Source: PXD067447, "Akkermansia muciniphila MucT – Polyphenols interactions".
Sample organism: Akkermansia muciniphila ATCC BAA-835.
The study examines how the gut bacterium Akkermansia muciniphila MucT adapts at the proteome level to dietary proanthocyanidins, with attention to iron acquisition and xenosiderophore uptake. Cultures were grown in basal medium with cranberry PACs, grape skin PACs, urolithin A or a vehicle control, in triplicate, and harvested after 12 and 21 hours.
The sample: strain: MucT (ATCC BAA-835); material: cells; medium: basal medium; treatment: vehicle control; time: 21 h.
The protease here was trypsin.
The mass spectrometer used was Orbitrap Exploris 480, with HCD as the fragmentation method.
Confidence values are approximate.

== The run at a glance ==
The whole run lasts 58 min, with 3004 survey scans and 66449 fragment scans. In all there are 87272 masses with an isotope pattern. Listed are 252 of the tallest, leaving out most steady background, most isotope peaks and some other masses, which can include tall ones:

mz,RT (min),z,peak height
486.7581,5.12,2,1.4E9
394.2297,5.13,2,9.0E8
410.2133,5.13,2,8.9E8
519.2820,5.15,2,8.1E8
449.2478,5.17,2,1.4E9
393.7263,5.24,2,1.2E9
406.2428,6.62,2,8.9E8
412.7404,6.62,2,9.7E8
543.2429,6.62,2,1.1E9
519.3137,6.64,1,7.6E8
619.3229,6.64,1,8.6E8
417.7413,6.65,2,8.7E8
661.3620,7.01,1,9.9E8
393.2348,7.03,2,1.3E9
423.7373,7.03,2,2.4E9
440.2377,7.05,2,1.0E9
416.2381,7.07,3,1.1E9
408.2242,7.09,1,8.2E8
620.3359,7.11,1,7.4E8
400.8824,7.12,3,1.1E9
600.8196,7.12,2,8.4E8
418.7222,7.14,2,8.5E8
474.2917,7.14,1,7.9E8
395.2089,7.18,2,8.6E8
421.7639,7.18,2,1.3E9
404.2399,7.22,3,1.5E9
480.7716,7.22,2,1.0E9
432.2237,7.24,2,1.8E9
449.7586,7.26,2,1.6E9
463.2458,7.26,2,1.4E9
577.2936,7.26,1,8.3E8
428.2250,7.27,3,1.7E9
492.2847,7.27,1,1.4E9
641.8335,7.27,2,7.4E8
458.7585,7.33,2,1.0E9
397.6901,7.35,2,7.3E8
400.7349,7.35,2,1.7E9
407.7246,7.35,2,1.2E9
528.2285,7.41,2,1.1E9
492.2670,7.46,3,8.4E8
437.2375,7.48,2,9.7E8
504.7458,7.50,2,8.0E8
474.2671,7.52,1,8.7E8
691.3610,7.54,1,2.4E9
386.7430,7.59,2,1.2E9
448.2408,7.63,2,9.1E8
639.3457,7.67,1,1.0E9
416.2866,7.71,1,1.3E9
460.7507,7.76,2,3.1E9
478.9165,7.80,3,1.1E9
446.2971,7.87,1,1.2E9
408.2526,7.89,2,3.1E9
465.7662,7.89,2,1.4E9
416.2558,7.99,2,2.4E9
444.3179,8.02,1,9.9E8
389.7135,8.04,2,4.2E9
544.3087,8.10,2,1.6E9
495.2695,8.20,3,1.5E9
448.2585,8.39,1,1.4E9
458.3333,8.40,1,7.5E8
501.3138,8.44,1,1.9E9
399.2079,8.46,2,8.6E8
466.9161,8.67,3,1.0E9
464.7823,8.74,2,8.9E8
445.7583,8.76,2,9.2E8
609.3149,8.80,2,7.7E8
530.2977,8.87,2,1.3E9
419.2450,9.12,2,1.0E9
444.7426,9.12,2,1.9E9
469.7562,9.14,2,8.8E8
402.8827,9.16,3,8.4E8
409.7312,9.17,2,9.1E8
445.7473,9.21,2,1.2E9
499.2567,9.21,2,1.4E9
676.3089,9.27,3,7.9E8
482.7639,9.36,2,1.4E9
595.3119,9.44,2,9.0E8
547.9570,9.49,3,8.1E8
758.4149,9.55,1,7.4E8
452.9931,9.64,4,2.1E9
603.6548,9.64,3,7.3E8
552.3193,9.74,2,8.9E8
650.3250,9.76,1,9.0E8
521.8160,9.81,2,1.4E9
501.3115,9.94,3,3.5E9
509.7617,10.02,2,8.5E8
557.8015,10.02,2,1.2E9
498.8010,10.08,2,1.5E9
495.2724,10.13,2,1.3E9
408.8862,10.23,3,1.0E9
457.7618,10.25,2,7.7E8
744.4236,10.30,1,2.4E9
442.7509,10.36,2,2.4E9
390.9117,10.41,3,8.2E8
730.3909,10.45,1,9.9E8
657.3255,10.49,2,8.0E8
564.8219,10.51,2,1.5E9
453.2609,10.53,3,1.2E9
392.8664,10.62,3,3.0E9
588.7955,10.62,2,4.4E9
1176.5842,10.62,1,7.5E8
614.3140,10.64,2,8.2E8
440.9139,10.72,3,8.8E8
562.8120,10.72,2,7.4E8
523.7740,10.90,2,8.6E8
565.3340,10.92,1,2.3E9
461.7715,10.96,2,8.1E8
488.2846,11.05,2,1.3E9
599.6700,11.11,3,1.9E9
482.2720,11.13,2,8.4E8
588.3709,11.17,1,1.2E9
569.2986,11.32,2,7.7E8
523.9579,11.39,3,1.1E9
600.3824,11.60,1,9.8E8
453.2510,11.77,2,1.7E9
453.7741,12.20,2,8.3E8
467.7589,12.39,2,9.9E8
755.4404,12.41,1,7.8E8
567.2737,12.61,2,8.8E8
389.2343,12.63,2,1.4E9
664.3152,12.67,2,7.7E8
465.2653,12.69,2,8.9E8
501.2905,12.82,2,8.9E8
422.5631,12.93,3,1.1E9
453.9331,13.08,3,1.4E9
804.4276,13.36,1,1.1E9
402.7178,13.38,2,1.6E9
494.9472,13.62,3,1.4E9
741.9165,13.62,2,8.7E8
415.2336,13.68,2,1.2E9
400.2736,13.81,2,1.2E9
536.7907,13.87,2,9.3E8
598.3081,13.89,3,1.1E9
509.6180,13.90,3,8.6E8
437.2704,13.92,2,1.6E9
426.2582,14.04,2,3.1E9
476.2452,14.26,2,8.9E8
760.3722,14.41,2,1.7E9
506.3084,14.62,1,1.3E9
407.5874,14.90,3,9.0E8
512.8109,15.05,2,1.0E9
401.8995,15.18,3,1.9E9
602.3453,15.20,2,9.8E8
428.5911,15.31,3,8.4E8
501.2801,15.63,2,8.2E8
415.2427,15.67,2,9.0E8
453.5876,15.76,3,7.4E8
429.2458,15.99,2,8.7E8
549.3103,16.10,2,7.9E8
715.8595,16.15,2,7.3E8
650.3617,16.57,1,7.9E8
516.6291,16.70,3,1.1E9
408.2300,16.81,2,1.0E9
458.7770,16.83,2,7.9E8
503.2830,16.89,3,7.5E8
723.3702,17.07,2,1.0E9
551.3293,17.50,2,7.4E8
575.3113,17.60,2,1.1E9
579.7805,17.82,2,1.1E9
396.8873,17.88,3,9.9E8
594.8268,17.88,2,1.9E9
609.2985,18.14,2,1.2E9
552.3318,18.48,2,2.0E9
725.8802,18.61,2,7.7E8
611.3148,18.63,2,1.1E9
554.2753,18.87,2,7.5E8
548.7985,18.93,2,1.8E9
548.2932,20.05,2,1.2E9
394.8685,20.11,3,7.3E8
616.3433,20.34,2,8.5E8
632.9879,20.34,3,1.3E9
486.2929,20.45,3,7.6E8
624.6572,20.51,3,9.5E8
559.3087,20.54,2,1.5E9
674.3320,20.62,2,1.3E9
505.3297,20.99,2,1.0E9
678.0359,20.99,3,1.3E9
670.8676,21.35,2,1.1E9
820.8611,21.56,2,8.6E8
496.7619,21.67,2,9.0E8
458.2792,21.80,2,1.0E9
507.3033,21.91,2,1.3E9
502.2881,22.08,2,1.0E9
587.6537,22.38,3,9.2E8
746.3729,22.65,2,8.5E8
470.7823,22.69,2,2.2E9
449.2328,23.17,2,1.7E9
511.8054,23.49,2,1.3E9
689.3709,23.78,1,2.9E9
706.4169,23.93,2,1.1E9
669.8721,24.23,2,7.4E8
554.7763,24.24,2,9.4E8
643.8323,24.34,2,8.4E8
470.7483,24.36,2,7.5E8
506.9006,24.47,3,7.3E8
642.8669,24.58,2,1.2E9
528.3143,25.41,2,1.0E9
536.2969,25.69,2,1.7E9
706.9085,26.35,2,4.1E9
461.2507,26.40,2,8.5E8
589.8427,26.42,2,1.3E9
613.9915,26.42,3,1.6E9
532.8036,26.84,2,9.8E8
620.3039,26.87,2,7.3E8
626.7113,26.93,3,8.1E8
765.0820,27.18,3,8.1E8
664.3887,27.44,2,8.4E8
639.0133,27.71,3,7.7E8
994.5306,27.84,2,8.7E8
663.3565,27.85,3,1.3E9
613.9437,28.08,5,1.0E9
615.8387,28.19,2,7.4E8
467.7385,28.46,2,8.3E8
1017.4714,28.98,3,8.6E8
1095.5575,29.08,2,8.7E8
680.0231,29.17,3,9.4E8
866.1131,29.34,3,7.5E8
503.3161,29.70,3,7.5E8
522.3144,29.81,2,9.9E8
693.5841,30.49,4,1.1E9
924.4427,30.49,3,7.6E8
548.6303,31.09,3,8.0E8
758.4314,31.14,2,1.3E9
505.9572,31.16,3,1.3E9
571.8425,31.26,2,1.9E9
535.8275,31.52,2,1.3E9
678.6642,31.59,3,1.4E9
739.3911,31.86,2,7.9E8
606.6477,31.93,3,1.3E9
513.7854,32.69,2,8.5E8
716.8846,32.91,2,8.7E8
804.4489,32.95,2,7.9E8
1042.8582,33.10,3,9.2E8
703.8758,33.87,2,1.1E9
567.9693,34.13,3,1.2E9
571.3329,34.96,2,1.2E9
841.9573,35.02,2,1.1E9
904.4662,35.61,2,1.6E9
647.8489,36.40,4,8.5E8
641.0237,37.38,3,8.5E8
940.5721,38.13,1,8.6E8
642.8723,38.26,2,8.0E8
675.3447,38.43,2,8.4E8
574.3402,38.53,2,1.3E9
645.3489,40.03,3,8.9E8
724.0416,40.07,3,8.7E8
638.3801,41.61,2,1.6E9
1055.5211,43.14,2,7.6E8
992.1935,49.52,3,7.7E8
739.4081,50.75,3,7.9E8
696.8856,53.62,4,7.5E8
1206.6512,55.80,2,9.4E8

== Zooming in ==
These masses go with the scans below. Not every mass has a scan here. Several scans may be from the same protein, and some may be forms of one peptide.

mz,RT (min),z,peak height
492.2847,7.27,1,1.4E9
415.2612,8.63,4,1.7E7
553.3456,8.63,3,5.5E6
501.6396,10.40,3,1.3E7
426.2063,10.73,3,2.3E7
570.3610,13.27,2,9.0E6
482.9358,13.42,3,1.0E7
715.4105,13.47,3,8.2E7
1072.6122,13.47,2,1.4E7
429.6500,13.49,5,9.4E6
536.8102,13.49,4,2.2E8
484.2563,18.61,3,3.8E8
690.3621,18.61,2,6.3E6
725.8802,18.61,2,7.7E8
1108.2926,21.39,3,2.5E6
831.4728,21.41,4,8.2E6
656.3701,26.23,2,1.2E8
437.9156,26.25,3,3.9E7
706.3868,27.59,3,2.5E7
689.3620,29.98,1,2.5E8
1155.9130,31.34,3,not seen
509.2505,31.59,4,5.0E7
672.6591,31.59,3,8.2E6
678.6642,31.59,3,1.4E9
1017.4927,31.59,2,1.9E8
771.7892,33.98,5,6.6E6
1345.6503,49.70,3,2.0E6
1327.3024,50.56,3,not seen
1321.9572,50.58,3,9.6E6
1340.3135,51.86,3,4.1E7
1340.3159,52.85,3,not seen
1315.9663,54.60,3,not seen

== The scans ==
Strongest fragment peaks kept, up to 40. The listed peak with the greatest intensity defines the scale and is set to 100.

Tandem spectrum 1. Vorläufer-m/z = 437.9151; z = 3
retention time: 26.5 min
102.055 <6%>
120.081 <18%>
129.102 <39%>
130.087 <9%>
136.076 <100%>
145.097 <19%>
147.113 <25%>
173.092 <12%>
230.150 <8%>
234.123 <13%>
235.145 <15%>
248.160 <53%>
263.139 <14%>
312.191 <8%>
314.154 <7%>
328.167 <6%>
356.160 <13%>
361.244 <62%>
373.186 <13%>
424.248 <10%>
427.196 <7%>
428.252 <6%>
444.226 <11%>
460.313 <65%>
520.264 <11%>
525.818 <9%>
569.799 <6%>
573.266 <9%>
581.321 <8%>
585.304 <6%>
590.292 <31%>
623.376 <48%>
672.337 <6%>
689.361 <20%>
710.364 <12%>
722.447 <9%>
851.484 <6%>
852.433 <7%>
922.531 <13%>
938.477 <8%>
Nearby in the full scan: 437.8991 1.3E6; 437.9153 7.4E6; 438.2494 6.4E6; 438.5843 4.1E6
Shortlist:
* NFKAEVYVLTK (confidence 0.99)
Matched peaks: {"y1+": 147.113, "y2+": 248.160, "y3+": 361.244, "y4+": 460.313, "y5+": 623.376, "y5++": 312.191, "y6+": 722.447, "y7+": 851.484, "y8+": 922.531, "y9++": 525.818, "b5+": 590.292, "b6+": 689.361, "y1-H2O+": 129.102, "y1-NH3+": 130.087, "y2-H2O+": 230.150, "b3-NH3+": 373.186, "b4-NH3+": 444.226, "b5-NH3+": 573.266, "b6-NH3+": 672.337, "a2+": 234.123, "int VY-CO": 235.145, "int VY": 263.139, "int KAEV": 428.252, "imm E": 102.055, "imm F": 120.081, "imm Y": 136.076}

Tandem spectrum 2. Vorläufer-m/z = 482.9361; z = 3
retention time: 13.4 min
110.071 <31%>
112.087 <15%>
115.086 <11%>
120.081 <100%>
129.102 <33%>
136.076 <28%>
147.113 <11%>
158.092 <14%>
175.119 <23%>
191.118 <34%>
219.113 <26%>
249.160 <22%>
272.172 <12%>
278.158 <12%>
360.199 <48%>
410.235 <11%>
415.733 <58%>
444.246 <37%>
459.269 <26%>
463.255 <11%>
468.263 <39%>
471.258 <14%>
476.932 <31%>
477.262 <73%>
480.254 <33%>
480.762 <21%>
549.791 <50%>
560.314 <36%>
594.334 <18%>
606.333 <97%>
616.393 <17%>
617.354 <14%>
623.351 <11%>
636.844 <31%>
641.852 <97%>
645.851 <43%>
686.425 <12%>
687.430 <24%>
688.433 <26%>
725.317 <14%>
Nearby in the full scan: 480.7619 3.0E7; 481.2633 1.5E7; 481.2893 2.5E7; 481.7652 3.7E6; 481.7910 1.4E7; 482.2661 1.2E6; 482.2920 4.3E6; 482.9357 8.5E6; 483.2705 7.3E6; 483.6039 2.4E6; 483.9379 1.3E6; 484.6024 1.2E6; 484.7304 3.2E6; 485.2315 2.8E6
Shortlist:
* FAIREGGRTVGAGR (confidence 0.99)
Matched peaks: {"y1+": 175.119, "y4+": 360.199, "y5+": 459.269, "y6+": 560.314, "y9++": 415.733, "y10++": 480.254, "y12+++": 410.235, "b2+": 219.113, "b8++": 444.246, "b13++": 636.844, "y1-NH3+": 158.092, "y11-NH3++": 549.791, "y12-NH3++": 606.333, "y13-NH3++": 641.852, "a2+": 191.118, "precursor-H2O+++": 476.932, "precursor-NH3+++": 477.262, "imm R-NH3": 112.087, "imm F": 120.081}

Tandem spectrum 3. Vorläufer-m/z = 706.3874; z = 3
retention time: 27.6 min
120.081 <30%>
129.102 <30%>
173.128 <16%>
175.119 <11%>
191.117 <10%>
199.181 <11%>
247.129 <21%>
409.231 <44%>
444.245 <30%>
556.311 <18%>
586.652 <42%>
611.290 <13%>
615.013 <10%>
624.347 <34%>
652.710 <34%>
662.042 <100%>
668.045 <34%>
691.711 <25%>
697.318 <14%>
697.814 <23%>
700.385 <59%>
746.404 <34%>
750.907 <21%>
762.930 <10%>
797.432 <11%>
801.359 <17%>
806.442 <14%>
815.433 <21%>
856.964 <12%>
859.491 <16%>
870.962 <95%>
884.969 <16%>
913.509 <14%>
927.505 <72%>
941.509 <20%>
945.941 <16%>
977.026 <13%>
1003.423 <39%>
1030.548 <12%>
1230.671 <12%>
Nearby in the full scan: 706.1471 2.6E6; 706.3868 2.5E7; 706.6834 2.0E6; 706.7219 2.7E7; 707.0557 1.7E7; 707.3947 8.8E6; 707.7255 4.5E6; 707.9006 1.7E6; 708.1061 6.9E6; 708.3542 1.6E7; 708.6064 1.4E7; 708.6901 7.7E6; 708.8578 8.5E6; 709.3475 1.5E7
Relative to scan 2, the neutral mass is about 670.35 Da heavier. The peaks in common include that scan's b8++. Moved by the same mass, divided by the ion's charge: scan 2's y4+ to 1030.548 (y10+ here), y6+ to 1230.671 (y12+ here), y9++ to 750.907 (y15++ here), y10++ to 815.433 (y16++ here).
Shortlist:
* FAIREGGRTVGAGRISEILD (confidence 0.90)
Matched peaks: {"y2+": 247.129, "y10+": 1030.548, "y12+": 1230.671, "y15++": 750.907, "y16++": 815.433, "b8++": 444.245, "y11-H2O++": 556.311, "y17-NH3++": 884.969, "y18-NH3++": 941.509, "y19-NH3++": 977.026, "b15-NH3++": 762.930, "b16-NH3++": 806.442, "b17-NH3++": 870.962, "b18-NH3++": 927.505, "a2+": 191.117, "precursor-H2O+++": 700.385, "imm F": 120.081}

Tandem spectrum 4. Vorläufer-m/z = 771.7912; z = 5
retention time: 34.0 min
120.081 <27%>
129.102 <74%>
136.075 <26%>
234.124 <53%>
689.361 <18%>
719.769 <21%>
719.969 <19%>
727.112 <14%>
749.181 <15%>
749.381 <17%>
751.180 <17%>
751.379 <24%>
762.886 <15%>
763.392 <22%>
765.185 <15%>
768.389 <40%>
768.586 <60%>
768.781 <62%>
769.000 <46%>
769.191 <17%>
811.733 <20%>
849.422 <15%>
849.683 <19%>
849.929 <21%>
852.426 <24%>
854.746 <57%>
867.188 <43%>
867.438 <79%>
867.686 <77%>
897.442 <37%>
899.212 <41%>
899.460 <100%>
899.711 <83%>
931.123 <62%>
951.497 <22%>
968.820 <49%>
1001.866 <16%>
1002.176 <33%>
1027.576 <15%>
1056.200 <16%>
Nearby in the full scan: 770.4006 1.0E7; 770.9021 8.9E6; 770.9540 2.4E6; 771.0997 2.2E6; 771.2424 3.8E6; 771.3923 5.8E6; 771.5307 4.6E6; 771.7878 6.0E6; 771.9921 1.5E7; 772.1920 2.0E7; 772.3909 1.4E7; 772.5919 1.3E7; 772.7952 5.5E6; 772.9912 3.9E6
Shortlist:
* NFKAEVYVLTKEEGGRHTPFFNNYRPQFYFR (confidence 0.90)
Matched peaks: {"y12++": 849.929, "y19+++": 811.733, "y20+++": 854.746, "y21+++": 897.442, "y22+++": 931.123, "y23+++": 968.820, "y25+++": 1056.200, "b6+": 689.361, "b7+": 852.426, "b8+": 951.497, "a2+": 234.124, "precursor-NH3^5": 768.389, "imm F": 120.081, "imm Y": 136.075, "precursor-NH3^5 M+1": 768.586, "precursor-NH3^5 M+2": 768.781}

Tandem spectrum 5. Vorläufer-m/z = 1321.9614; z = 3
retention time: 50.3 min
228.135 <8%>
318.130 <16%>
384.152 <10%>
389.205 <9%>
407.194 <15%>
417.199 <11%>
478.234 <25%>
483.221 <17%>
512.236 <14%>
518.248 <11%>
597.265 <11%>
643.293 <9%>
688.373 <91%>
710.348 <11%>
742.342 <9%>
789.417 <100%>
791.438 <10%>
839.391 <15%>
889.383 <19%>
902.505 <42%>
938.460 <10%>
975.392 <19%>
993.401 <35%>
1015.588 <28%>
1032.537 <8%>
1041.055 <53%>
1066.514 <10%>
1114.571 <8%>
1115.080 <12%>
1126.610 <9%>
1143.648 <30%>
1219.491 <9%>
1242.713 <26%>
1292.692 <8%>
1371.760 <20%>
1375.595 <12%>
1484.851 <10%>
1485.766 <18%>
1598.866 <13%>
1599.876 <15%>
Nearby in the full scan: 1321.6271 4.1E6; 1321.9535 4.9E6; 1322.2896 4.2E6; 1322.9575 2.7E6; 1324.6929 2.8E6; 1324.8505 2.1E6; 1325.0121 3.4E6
Shortlist:
* TTDVTGCCTLPEGVEMVM(+15.99)PGDNVNLEVQLITPIAMEK (confidence 0.80)
* TTDVTGCCTLPEGVEM(+15.99)VMPGDNVNLEVQLITPIAMEK (confidence 0.10)
Matched peaks for the first candidate: {"y3+": 407.194, "y4+": 478.234, "y6+": 688.373, "y7+": 789.417, "y8+": 902.505, "y9+": 1015.588, "y10+": 1143.648, "y11+": 1242.713, "y12+": 1371.760, "y13+": 1484.851, "y19++": 1041.055, "y20++": 1114.571, "b3+": 318.130, "b4+": 417.199, "b5+": 518.248, "y10-NH3+": 1126.610, "y14-NH3++": 791.438, "y19-NH3++": 1032.537, "a4+": 389.205, "int NL": 228.135, "int PGDN": 384.152, "int PGDNV": 483.221, "int PEGVE": 512.236, "int PGDNVN": 597.265, "y20++ M+1": 1115.080}

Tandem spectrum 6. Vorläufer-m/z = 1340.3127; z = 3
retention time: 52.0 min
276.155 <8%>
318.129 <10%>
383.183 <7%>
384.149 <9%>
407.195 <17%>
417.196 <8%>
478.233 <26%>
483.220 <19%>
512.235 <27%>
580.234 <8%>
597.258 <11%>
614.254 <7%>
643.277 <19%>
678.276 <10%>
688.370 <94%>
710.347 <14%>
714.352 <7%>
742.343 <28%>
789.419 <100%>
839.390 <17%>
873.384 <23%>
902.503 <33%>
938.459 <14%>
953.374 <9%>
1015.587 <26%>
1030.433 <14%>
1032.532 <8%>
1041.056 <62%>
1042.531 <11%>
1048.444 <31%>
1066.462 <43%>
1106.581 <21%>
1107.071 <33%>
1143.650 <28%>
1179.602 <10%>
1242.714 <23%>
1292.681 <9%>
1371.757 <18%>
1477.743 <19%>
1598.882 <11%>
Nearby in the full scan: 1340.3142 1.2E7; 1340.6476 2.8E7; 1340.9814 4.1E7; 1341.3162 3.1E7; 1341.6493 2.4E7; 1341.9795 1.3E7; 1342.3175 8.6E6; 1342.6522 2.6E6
Shortlist:
* TTDVTGCC(+71.04)TLPEGVEMVMPGDNVNLEVQLITPIAMEK (confidence 0.70)
* anything else (confidence 0.30)
Matched peaks: {"y2+": 276.155, "y3+": 407.195, "y4+": 478.233, "y6+": 688.370, "y7+": 789.419, "y8+": 902.503, "y9+": 1015.587, "y10+": 1143.650, "y11+": 1242.714, "y12+": 1371.757, "y14+": 1598.882, "y19++": 1041.056, "y20++": 1106.581, "b3+": 318.129, "b4+": 417.196, "b7+": 678.276, "b9+": 953.374, "b10+": 1066.462, "y19-NH3++": 1032.532, "b10-H2O+": 1048.444, "int PGDN": 384.149, "int PGDNV": 483.220, "int PEGVE": 512.235, "int PEGVEM": 643.277}

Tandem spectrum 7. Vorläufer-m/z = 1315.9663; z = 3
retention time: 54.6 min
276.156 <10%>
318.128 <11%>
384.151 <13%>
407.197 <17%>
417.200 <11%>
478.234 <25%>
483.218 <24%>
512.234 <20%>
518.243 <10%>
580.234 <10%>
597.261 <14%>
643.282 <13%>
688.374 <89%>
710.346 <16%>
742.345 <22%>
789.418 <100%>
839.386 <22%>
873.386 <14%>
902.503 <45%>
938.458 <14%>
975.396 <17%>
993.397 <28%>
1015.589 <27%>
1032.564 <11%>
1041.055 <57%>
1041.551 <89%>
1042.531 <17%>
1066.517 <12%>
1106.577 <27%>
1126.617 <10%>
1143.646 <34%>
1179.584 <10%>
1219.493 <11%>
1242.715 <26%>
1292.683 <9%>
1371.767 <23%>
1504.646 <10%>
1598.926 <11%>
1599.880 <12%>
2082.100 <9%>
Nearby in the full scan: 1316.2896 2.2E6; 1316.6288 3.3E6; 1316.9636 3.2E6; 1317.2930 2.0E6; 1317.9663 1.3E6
Shortlist:
* TTDVTGCCT(-18.01)LPEGVEM(+15.99)VMPGDNVNLEVQLITPIAMEK (confidence 0.15)
* TTDVTGCCTLPE(-18.01)GVEM(+15.99)VMPGDNVNLEVQLITPIAMEK (confidence 0.05)
* TTDVTGCCTLPEGVE(-18.01)M(+15.99)VMPGDNVNLEVQLITPIAMEK (confidence 0.05)
* anything else (confidence 0.75)
Matched peaks for the first candidate: {"y2+": 276.156, "y3+": 407.197, "y4+": 478.234, "y6+": 688.374, "y7+": 789.418, "y8+": 902.503, "y9+": 1015.589, "y10+": 1143.646, "y11+": 1242.715, "y12+": 1371.767, "y19++": 1041.055, "y20++": 1106.577, "b3+": 318.128, "b4+": 417.200, "b5+": 518.243, "y10-NH3+": 1126.617, "int PGDN": 384.151, "int PGDNV": 483.218, "int PEGVE": 512.234, "int PGDNVN": 597.261, "y19++ M+1": 1041.551}

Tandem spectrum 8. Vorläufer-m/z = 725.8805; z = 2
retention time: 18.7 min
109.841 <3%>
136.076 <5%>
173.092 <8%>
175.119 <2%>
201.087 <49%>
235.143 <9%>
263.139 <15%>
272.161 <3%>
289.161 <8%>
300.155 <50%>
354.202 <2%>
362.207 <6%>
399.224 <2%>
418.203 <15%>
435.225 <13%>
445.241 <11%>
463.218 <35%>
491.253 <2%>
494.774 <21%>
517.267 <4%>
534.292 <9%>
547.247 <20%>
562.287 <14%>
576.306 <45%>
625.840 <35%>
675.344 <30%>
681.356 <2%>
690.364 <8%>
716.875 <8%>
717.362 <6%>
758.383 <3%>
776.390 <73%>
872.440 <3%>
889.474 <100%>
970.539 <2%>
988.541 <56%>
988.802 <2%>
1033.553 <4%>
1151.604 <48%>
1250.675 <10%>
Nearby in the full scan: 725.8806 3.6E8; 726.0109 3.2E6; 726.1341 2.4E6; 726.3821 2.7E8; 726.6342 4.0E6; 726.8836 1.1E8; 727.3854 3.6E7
Shortlist:
* AEVYVLTKEEGGR (confidence 0.99)
Matched peaks: {"y1+": 175.119, "y3+": 289.161, "y4+": 418.203, "y5+": 547.247, "y6+": 675.344, "y7+": 776.390, "y8+": 889.474, "y8++": 445.241, "y9+": 988.541, "y9++": 494.774, "y10+": 1151.604, "y10++": 576.306, "y11+": 1250.675, "y11++": 625.840, "y12++": 690.364, "b2+": 201.087, "b3+": 300.155, "b4+": 463.218, "b5+": 562.287, "b9+": 1033.553, "y7-H2O+": 758.383, "y8-NH3+": 872.440, "y9-H2O+": 970.539, "y12-H2O++": 681.356, "a2+": 173.092, "a3+": 272.161, "a4+": 435.225, "a5+": 534.292, "precursor-H2O++": 716.875, "precursor-NH3++": 717.362, "int VY-CO": 235.143, "int VY": 263.139, "int VYV": 362.207, "int EVYV": 491.253, "imm Y": 136.076}

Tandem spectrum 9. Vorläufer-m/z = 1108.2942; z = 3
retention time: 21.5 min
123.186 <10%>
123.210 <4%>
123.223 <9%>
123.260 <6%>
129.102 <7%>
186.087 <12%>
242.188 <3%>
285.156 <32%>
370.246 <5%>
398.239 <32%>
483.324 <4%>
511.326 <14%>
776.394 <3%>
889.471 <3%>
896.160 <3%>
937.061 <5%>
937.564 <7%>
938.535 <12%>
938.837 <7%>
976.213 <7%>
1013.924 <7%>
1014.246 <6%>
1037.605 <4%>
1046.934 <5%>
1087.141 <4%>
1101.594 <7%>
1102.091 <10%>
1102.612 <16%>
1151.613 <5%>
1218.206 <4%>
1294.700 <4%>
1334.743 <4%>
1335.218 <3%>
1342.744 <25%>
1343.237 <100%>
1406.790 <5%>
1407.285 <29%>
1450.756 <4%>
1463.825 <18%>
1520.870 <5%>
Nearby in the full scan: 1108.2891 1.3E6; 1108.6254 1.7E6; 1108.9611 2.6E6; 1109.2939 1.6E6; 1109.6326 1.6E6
Relative to scan 8, this peptide measures about 1872.11 Da heavier. Shared peaks include scan 8's y7+, y8+ and y10+.
Shortlist:
* GQVIIKPGTVKPHKNFKAEVYVLTKEEGGR (confidence 0.90)
Matched peaks: {"y7+": 776.394, "y8+": 889.471, "y10+": 1151.613, "y13+": 1450.756, "y19++": 1101.594, "y24++": 1342.744, "y25++": 1406.790, "b2+": 186.087, "b3+": 285.156, "b4+": 398.239, "b5+": 511.326, "b17++": 937.061, "a4+": 370.246, "precursor-NH3+++": 1102.612, "b17++ M+1": 937.564, "y19++ M+1": 1102.091}

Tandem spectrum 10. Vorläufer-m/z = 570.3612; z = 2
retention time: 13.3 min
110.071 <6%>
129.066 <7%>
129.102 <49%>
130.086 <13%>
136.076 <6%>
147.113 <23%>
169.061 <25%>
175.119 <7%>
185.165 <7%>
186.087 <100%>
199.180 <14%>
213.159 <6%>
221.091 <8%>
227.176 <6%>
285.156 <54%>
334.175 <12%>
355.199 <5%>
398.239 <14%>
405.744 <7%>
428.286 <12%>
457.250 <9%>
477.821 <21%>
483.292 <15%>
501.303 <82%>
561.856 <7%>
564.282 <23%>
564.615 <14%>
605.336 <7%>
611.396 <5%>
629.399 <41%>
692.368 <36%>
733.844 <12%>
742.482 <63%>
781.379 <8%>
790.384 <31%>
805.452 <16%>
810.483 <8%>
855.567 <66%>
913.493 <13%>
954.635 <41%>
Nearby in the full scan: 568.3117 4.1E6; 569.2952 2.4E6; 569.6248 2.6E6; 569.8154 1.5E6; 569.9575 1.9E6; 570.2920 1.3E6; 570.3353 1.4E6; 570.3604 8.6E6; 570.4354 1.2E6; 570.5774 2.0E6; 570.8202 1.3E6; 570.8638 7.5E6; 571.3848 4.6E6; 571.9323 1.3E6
Compared with scan 9, the neutral mass is about 2183.15 Da lighter. The peaks in common include scan 9's b2+, b3+ and b4+.
Shortlist:
* GQVIIKPGTVK (confidence 0.99)
Matched peaks: {"y1+": 147.113, "y5+": 501.303, "y6+": 629.399, "y7+": 742.482, "y8+": 855.567, "y8++": 428.286, "y9+": 954.635, "y9++": 477.821, "b2+": 186.087, "b3+": 285.156, "b4+": 398.239, "y1-H2O+": 129.102, "y1-NH3+": 130.086, "y5-H2O+": 483.292, "b2-NH3+": 169.061, "int VI-CO": 185.165, "int II-CO": 199.180, "int VI": 213.159, "int II": 227.176, "int PGTV": 355.199}

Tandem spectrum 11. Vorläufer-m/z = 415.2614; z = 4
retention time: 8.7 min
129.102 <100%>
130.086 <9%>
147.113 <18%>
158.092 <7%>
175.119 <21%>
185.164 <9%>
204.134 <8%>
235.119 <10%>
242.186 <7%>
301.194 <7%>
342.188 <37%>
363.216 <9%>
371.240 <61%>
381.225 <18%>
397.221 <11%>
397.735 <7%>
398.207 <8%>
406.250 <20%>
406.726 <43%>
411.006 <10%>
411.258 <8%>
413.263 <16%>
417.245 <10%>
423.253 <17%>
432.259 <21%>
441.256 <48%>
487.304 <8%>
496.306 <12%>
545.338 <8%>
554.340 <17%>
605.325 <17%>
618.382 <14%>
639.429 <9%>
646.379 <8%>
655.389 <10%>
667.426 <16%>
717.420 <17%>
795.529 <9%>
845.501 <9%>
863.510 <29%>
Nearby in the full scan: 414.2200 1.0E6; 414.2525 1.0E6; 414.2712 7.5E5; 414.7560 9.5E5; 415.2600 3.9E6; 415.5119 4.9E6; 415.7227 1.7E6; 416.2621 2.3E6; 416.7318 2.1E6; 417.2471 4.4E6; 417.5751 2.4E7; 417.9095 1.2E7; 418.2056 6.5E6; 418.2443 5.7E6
Shortlist:
* RGQVIIKPGTVKPHK (confidence 0.99)
Matched peaks: {"y1+": 147.113, "y3+": 381.225, "y8+": 863.510, "y8++": 432.259, "y9++": 496.306, "b3+": 342.188, "b4+": 441.256, "b5+": 554.340, "b6+": 667.426, "y1-H2O+": 129.102, "y1-NH3+": 130.086, "y3-H2O+": 363.216, "y8-H2O+": 845.501, "y9-H2O++": 487.304, "a4+": 413.263, "a6+": 639.429, "precursor-NH3++++": 411.006, "precursor-NH3++++ M+1": 411.258}

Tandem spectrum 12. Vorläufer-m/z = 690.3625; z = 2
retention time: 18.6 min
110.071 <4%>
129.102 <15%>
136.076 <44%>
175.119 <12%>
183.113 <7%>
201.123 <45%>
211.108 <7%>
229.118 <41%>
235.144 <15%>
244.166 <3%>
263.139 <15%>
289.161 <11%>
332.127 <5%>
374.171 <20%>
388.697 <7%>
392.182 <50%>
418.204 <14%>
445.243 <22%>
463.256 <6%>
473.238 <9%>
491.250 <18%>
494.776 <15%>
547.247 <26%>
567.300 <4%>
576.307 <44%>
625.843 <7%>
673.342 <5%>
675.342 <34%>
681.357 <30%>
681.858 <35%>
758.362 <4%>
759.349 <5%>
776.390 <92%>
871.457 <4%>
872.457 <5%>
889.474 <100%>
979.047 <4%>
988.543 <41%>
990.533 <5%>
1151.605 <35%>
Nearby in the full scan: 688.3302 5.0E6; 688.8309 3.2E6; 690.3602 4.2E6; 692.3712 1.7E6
Against scan 8, the neutral mass is about 71.04 Da lighter. The two peak together, so the shorter may have broken off the longer in the ion source. The peaks in common include scan 8's y7+, y8+, y8++, y9+, y9++, y10+, y10++ and y11++. Moved by the same mass: scan 8's b3+ to 229.118 (b2+ here), b4+ to 392.182 (b3+ here), b5+ to 491.250 (b4+ here).
Shortlist:
* EVYVLTKEEGGR (confidence 0.99)
Matched peaks: {"y1+": 175.119, "y3+": 289.161, "y4+": 418.204, "y5+": 547.247, "y6+": 675.342, "y7+": 776.390, "y7++": 388.697, "y8+": 889.474, "y8++": 445.243, "y9+": 988.543, "y9++": 494.776, "y10+": 1151.605, "y10++": 576.307, "y11++": 625.843, "b2+": 229.118, "b3+": 392.182, "b4+": 491.250, "y8-H2O+": 871.457, "y10-H2O++": 567.300, "b2-H2O+": 211.108, "b3-H2O+": 374.171, "b4-H2O+": 473.238, "a2+": 201.123, "a4+": 463.256, "precursor-H2O++": 681.357, "int VY-CO": 235.144, "int VY": 263.139, "imm Y": 136.076, "precursor-H2O++ M+1": 681.858}

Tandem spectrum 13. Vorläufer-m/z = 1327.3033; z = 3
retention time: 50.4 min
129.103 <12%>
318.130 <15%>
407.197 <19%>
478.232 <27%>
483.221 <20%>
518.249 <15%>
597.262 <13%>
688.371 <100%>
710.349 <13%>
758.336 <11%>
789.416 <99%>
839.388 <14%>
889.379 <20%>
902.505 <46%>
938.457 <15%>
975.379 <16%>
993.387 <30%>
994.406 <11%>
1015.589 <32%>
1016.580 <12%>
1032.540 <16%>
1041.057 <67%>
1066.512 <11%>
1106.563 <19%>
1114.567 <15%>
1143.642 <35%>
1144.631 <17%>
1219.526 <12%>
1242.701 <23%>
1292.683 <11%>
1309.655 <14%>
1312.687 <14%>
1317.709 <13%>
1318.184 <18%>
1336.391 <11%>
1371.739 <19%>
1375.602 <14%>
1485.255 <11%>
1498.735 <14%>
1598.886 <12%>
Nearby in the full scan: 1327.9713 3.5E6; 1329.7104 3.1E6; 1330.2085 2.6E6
Shortlist:
* TTDVTGCCTLPEGVEM(+15.99)VM(+15.99)PGDNVNLEVQLITPIAMEK (confidence 0.90)
Matched peaks: {"y3+": 407.197, "y4+": 478.232, "y6+": 688.371, "y7+": 789.416, "y8+": 902.505, "y9+": 1015.589, "y10+": 1143.642, "y11+": 1242.701, "y12+": 1371.739, "y14+": 1598.886, "y19++": 1041.057, "y20++": 1114.567, "b3+": 318.130, "b5+": 518.249, "y1-H2O+": 129.103, "y19-NH3++": 1032.540, "int PGDNV": 483.221, "int PGDNVN": 597.262}

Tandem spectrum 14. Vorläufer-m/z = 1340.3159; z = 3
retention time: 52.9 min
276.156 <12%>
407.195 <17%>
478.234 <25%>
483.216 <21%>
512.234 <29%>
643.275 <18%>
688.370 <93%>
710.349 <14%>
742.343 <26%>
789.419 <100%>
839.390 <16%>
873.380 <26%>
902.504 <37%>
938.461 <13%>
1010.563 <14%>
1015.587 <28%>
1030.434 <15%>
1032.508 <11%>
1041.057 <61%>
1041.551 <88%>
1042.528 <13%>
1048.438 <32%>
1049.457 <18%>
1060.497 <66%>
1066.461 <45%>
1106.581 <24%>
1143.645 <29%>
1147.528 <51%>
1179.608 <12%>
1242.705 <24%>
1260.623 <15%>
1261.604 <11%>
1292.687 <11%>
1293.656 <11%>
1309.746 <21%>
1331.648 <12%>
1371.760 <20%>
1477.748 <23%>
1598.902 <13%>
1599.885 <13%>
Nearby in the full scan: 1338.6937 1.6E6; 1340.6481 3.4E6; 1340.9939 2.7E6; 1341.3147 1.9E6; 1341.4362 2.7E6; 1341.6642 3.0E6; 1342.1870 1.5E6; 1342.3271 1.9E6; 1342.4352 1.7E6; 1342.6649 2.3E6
Shortlist:
* TTDVTGC(+71.04)CTLPEGVEMVMPGDNVNLEVQLITPIAMEK (confidence 0.35)
* anything else (confidence 0.65)
Matched peaks: {"y2+": 276.156, "y3+": 407.195, "y4+": 478.234, "y6+": 688.370, "y7+": 789.419, "y8+": 902.504, "y9+": 1015.587, "y10+": 1143.645, "y11+": 1242.705, "y12+": 1371.760, "y14+": 1598.902, "y19++": 1041.057, "y20++": 1106.581, "b10+": 1066.461, "b10-H2O+": 1048.438, "int PEGVE": 512.234, "int PEGVEM": 643.275, "y19++ M+1": 1041.551}

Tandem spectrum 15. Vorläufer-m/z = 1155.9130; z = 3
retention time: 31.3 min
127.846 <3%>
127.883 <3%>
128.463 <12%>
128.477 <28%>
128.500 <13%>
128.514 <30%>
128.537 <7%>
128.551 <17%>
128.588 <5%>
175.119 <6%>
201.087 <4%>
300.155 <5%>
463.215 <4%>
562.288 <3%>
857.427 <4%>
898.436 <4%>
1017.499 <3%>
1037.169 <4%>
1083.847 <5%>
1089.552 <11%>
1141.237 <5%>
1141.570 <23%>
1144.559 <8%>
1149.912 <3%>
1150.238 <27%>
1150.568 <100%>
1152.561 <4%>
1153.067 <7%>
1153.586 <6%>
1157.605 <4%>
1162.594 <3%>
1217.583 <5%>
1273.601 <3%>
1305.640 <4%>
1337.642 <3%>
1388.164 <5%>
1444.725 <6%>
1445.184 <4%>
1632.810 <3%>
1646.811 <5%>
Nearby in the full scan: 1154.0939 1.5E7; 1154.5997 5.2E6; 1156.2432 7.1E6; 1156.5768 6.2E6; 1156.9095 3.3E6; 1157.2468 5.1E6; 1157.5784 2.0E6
Against scan 4, this peptide measures about 389.20 Da lighter. Moved by the same mass: that scan's b6+ to 300.155 (b3+ here), b7+ to 463.215 (b4+ here), b8+ to 562.288 (b5+ here).
Shortlist:
* AEVYVLTKEEGGRHTPFFNNYRPQFYFR (confidence 0.90)
Matched peaks: {"y1+": 175.119, "y6+": 857.427, "y13++": 898.436, "y15++": 1017.499, "y18++": 1152.561, "b2+": 201.087, "b3+": 300.155, "b4+": 463.215, "b5+": 562.288, "b10+": 1162.594, "y9-NH3+": 1273.601, "precursor-H2O+++": 1149.912, "precursor-NH3+++": 1150.238, "precursor-NH3+++ M+1": 1150.568, "y18++ M+1": 1153.067}

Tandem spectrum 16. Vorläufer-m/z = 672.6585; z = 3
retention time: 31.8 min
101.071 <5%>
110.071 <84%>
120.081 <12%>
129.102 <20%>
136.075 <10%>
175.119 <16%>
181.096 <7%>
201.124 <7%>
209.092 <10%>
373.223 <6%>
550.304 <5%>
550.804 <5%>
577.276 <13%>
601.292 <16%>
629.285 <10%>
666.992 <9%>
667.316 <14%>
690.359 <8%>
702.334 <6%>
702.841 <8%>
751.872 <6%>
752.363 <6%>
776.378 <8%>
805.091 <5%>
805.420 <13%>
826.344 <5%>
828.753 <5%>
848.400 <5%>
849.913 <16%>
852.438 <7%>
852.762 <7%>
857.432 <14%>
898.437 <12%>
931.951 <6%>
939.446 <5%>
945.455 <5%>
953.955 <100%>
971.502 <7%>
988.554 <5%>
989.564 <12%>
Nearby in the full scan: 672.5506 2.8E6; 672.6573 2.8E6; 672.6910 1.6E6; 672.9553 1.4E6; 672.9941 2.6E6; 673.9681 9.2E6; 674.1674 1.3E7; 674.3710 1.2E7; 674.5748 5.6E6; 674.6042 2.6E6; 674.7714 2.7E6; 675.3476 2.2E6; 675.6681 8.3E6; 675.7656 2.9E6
Shortlist:
* HT(-18.01)PFFNNYRPQFYFR (confidence 0.40)
* anything else (confidence 0.60)
Matched peaks: {"y1+": 175.119, "y6+": 857.432, "y10++": 702.841, "y11++": 776.378, "y12++": 849.913, "y13++": 898.437, "precursor-NH3+++": 666.992, "imm Q": 101.071, "imm H": 110.071, "imm F": 120.081, "imm Y": 136.075}

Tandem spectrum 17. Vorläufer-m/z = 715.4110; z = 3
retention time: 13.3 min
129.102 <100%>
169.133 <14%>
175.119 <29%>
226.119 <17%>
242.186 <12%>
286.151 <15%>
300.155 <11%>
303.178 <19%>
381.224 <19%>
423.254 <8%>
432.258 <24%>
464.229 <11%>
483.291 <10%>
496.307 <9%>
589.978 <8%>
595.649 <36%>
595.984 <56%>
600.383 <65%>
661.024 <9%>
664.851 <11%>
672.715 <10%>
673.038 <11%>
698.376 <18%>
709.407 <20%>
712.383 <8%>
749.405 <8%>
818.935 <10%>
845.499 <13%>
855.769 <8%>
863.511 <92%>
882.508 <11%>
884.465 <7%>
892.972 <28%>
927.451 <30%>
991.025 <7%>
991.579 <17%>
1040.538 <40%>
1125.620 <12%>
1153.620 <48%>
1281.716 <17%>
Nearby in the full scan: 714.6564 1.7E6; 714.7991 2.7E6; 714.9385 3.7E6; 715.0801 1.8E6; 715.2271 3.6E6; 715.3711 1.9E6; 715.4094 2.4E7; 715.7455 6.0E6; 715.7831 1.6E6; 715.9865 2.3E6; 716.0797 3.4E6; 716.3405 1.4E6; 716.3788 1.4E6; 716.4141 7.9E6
Relative to scan 11, the neutral mass is about 486.19 Da heavier. Shared peaks include scan 11's y3+, y8+, y8++ and y9++. Shifted by that mass: that scan's b4+ to 927.451 (b8+ here), b5+ to 1040.538 (b9+ here), b6+ to 1153.620 (b10+ here).
Shortlist:
* EDIERGQVIIKPGTVKPHK (confidence 0.90)
Matched peaks: {"y3+": 381.224, "y8+": 863.511, "y8++": 432.258, "y9++": 496.307, "b8+": 927.451, "b8++": 464.229, "b9+": 1040.538, "b10+": 1153.620, "b11+": 1281.716, "b16++": 882.508, "y1-H2O+": 129.102, "y8-H2O+": 845.499, "y8-H2O++": 423.254, "y11-H2O++": 600.383, "a10+": 1125.620, "precursor-H2O+++": 709.407, "int IK": 242.186, "int ER": 286.151, "int PGTVK": 483.291}

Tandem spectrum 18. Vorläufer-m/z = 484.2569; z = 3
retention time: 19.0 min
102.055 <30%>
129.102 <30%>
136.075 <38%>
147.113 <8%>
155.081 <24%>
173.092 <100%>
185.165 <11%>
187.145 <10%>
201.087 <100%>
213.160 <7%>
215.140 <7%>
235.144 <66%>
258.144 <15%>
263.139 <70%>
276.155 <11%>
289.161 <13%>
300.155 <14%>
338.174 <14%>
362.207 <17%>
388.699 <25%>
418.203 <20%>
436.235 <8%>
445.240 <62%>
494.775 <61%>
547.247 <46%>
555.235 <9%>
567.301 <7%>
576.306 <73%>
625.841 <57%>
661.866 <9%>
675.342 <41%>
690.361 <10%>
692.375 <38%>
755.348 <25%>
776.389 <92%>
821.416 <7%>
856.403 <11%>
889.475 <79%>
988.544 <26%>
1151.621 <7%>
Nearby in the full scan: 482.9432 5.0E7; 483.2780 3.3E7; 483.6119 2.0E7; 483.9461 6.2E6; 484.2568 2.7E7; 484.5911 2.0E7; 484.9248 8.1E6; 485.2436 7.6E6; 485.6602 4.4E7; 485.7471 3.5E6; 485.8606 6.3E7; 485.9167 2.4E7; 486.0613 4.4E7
Same neutral mass as scan 8, at another charge and at about the same time. Shared peaks include scan 8's y7+, y8+, y8++, y9+, y9++, y10++, y11++ and y12++.
Shortlist:
* AEVYVLTKEEGGR (confidence 0.99)
Matched peaks: {"y3+": 289.161, "y4+": 418.203, "y5+": 547.247, "y6+": 675.342, "y6++": 338.174, "y7+": 776.389, "y7++": 388.699, "y8+": 889.475, "y8++": 445.240, "y9+": 988.544, "y9++": 494.775, "y10++": 576.306, "y11++": 625.841, "y12++": 690.361, "b2+": 201.087, "b3+": 300.155, "y8-H2O++": 436.235, "y10-H2O++": 567.301, "a2+": 173.092, "int VL-CO": 185.165, "int LT-CO": 187.145, "int VL": 213.160, "int LT": 215.140, "int VY-CO": 235.144, "int KE": 258.144, "int VY": 263.139, "int VYV": 362.207, "imm E": 102.055, "imm Y": 136.075}

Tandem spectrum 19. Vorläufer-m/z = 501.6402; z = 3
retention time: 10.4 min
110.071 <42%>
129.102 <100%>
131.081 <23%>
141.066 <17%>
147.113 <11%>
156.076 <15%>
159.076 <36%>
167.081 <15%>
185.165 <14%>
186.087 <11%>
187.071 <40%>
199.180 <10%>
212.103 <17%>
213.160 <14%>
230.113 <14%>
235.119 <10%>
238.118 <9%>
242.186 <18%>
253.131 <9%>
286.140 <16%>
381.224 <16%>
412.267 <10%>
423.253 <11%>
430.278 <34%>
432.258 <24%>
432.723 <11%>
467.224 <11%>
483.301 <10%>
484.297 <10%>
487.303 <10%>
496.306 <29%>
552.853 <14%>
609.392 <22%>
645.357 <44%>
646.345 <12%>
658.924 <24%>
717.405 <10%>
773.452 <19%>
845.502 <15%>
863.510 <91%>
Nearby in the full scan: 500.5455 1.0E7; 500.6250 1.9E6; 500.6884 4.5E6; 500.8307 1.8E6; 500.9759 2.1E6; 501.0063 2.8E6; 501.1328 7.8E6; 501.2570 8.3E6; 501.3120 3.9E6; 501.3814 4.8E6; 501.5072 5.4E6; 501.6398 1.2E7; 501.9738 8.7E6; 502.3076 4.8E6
Compared with scan 11, the neutral mass is about 155.12 Da lighter. The peaks in common include scan 11's y1+, y3+, y8+, y8++ and y9++. Shifted by that mass: scan 11's b3+ to 187.071 (b2+ here), b4+ to 286.140 (b3+ here).
Shortlist:
* GQ(+0.98)VIIKPGTVKPHK (confidence 0.98)
Matched peaks: {"y1+": 147.113, "y3+": 381.224, "y8+": 863.510, "y8++": 432.258, "y9++": 496.306, "y10++": 552.853, "y11++": 609.392, "y12++": 658.924, "b2+": 187.071, "b3+": 286.140, "y1-H2O+": 129.102, "y8-H2O+": 845.502, "y8-H2O++": 423.253, "y9-H2O++": 487.303, "a2+": 159.076, "int VI-CO": 185.165, "int VI": 213.160, "int PH": 235.119, "int IK": 242.186, "imm H": 110.071}

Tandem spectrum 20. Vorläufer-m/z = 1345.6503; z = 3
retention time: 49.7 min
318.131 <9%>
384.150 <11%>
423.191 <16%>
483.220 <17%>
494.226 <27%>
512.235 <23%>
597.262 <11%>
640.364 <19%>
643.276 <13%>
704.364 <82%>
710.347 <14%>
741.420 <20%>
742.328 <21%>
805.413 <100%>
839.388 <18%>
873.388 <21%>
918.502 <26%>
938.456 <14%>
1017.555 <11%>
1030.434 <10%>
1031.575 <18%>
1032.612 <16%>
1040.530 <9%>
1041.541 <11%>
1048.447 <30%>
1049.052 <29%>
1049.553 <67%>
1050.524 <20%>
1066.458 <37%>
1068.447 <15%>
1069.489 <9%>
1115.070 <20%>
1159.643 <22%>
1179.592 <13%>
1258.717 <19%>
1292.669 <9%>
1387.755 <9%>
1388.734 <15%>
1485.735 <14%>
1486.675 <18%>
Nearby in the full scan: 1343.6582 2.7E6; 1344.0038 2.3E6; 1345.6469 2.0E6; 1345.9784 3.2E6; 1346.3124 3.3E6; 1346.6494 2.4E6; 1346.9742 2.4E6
Shortlist:
* TTDVTGC(+71.04)CTLPEGVEMVMPGDNVNLEVQLITPIAM(+15.99)EK (confidence 0.35)
* anything else (confidence 0.65)
Matched peaks: {"y3+": 423.191, "y4+": 494.226, "y6+": 704.364, "y7+": 805.413, "y8+": 918.502, "y9+": 1031.575, "y10+": 1159.643, "y11+": 1258.717, "y12+": 1387.755, "y19++": 1049.052, "b3+": 318.131, "b10+": 1066.458, "y6-CH4SO+": 640.364, "y7-CH4SO+": 741.420, "y19-NH3++": 1040.530, "b10-H2O+": 1048.447, "int PGDN": 384.150, "int PGDNV": 483.220, "int PEGVE": 512.235, "int PGDNVN": 597.262, "int PEGVEM": 643.276, "y19++ M+1": 1049.553}

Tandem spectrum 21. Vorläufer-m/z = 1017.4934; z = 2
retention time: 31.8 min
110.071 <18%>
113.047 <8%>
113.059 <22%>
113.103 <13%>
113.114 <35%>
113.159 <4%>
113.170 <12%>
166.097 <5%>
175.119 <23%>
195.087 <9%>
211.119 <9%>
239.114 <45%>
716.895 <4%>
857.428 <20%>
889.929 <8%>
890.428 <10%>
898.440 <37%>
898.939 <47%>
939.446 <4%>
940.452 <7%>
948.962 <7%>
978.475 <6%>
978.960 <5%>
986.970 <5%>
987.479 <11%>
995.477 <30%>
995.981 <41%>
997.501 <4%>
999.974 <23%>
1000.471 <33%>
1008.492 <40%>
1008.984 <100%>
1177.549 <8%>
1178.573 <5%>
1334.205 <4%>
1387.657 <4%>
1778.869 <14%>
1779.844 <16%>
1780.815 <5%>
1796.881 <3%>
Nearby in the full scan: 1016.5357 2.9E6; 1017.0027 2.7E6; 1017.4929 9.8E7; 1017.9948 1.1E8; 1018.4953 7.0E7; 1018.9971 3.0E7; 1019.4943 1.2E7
Relative to scan 15, the neutral mass is about 1431.74 Da lighter. Recurring here: scan 15's y1+, y6+ and y13++.
Shortlist:
* HTPFFNNYRPQFYFR (confidence 0.90)
Matched peaks: {"y1+": 175.119, "y6+": 857.428, "y13++": 898.440, "y14++": 948.962, "b2+": 239.114, "b9+": 1177.549, "y10-NH3+": 1387.657, "y13-NH3++": 889.929, "y14-NH3++": 940.452, "a2+": 211.119, "precursor-H2O++": 1008.492, "precursor-NH3++": 1008.984, "imm H": 110.071, "y13-NH3++ M+1": 890.428, "y13++ M+1": 898.939}

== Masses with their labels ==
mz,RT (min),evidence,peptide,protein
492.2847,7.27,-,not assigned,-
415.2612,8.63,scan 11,RGQVIIKPGTVKPHK,tuf
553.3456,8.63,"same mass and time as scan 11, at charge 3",RGQVIIKPGTVKPHK,tuf
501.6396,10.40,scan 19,GQ(+0.98)VIIKPGTVKPHK,tuf
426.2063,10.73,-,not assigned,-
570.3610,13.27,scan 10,GQVIIKPGTVK,tuf
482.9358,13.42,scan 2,FAIREGGRTVGAGR,tuf
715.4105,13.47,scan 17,EDIERGQVIIKPGTVKPHK,tuf
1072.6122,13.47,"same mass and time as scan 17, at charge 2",EDIERGQVIIKPGTVKPHK,tuf
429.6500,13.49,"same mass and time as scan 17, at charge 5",EDIERGQVIIKPGTVKPHK,tuf
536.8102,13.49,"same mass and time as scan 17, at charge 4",EDIERGQVIIKPGTVKPHK,tuf
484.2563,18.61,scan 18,AEVYVLTKEEGGR,tuf
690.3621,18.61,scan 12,EVYVLTKEEGGR,tuf
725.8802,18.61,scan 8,AEVYVLTKEEGGR,tuf
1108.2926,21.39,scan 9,GQVIIKPGTVKPHKNFKAEVYVLTKEEGGR,tuf
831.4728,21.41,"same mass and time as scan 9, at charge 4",GQVIIKPGTVKPHKNFKAEVYVLTKEEGGR,tuf
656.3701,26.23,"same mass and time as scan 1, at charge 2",NFKAEVYVLTK,tuf
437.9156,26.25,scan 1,NFKAEVYVLTK,tuf
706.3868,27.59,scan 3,FAIREGGRTVGAGRISEILD,tuf
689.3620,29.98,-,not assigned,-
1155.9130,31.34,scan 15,AEVYVLTKEEGGRHTPFFNNYRPQFYFR,tuf
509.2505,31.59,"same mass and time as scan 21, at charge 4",HTPFFNNYRPQFYFR,tuf
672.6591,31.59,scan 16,HT(-18.01)PFFNNYRPQFYFR (only a guess),"tuf, if the peptide is right"
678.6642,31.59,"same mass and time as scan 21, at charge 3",HTPFFNNYRPQFYFR,tuf
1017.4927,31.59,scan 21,HTPFFNNYRPQFYFR,tuf
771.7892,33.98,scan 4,NFKAEVYVLTKEEGGRHTPFFNNYRPQFYFR,tuf
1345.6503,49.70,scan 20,TTDVTGC(+71.04)CTLPEGVEMVMPGDNVNLEVQLITPIAM(+15.99)EK (only a guess),"tuf, if the peptide is right"
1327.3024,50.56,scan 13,TTDVTGCCTLPEGVEM(+15.99)VM(+15.99)PGDNVNLEVQLITPIAMEK,tuf
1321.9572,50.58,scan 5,TTDVTGCCTLPEGVEMVM(+15.99)PGDNVNLEVQLITPIAMEK (site uncertain),tuf
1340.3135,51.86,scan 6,TTDVTGCC(+71.04)TLPEGVEMVMPGDNVNLEVQLITPIAMEK (uncertain),"tuf, if the peptide is right"
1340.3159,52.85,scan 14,TTDVTGC(+71.04)CTLPEGVEMVMPGDNVNLEVQLITPIAMEK (only a guess),"tuf, if the peptide is right"
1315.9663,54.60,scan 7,TTDVTGCCT(-18.01)LPEGVEM(+15.99)VMPGDNVNLEVQLITPIAMEK (only a guess),"tuf, if the peptide is right"

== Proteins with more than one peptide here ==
- Scans 1, 2, 3, 4, 5, 8, 9, 10, 11, 12, 13, 15, 17, 18, 19 and 21: 14 peptides of Elongation factor Tu (tuf, B2UQY9). These scans cover residues 285-371 and 375-394 of its 394 residues. Scans 6, 7, 14, 16 and 20 may belong here too.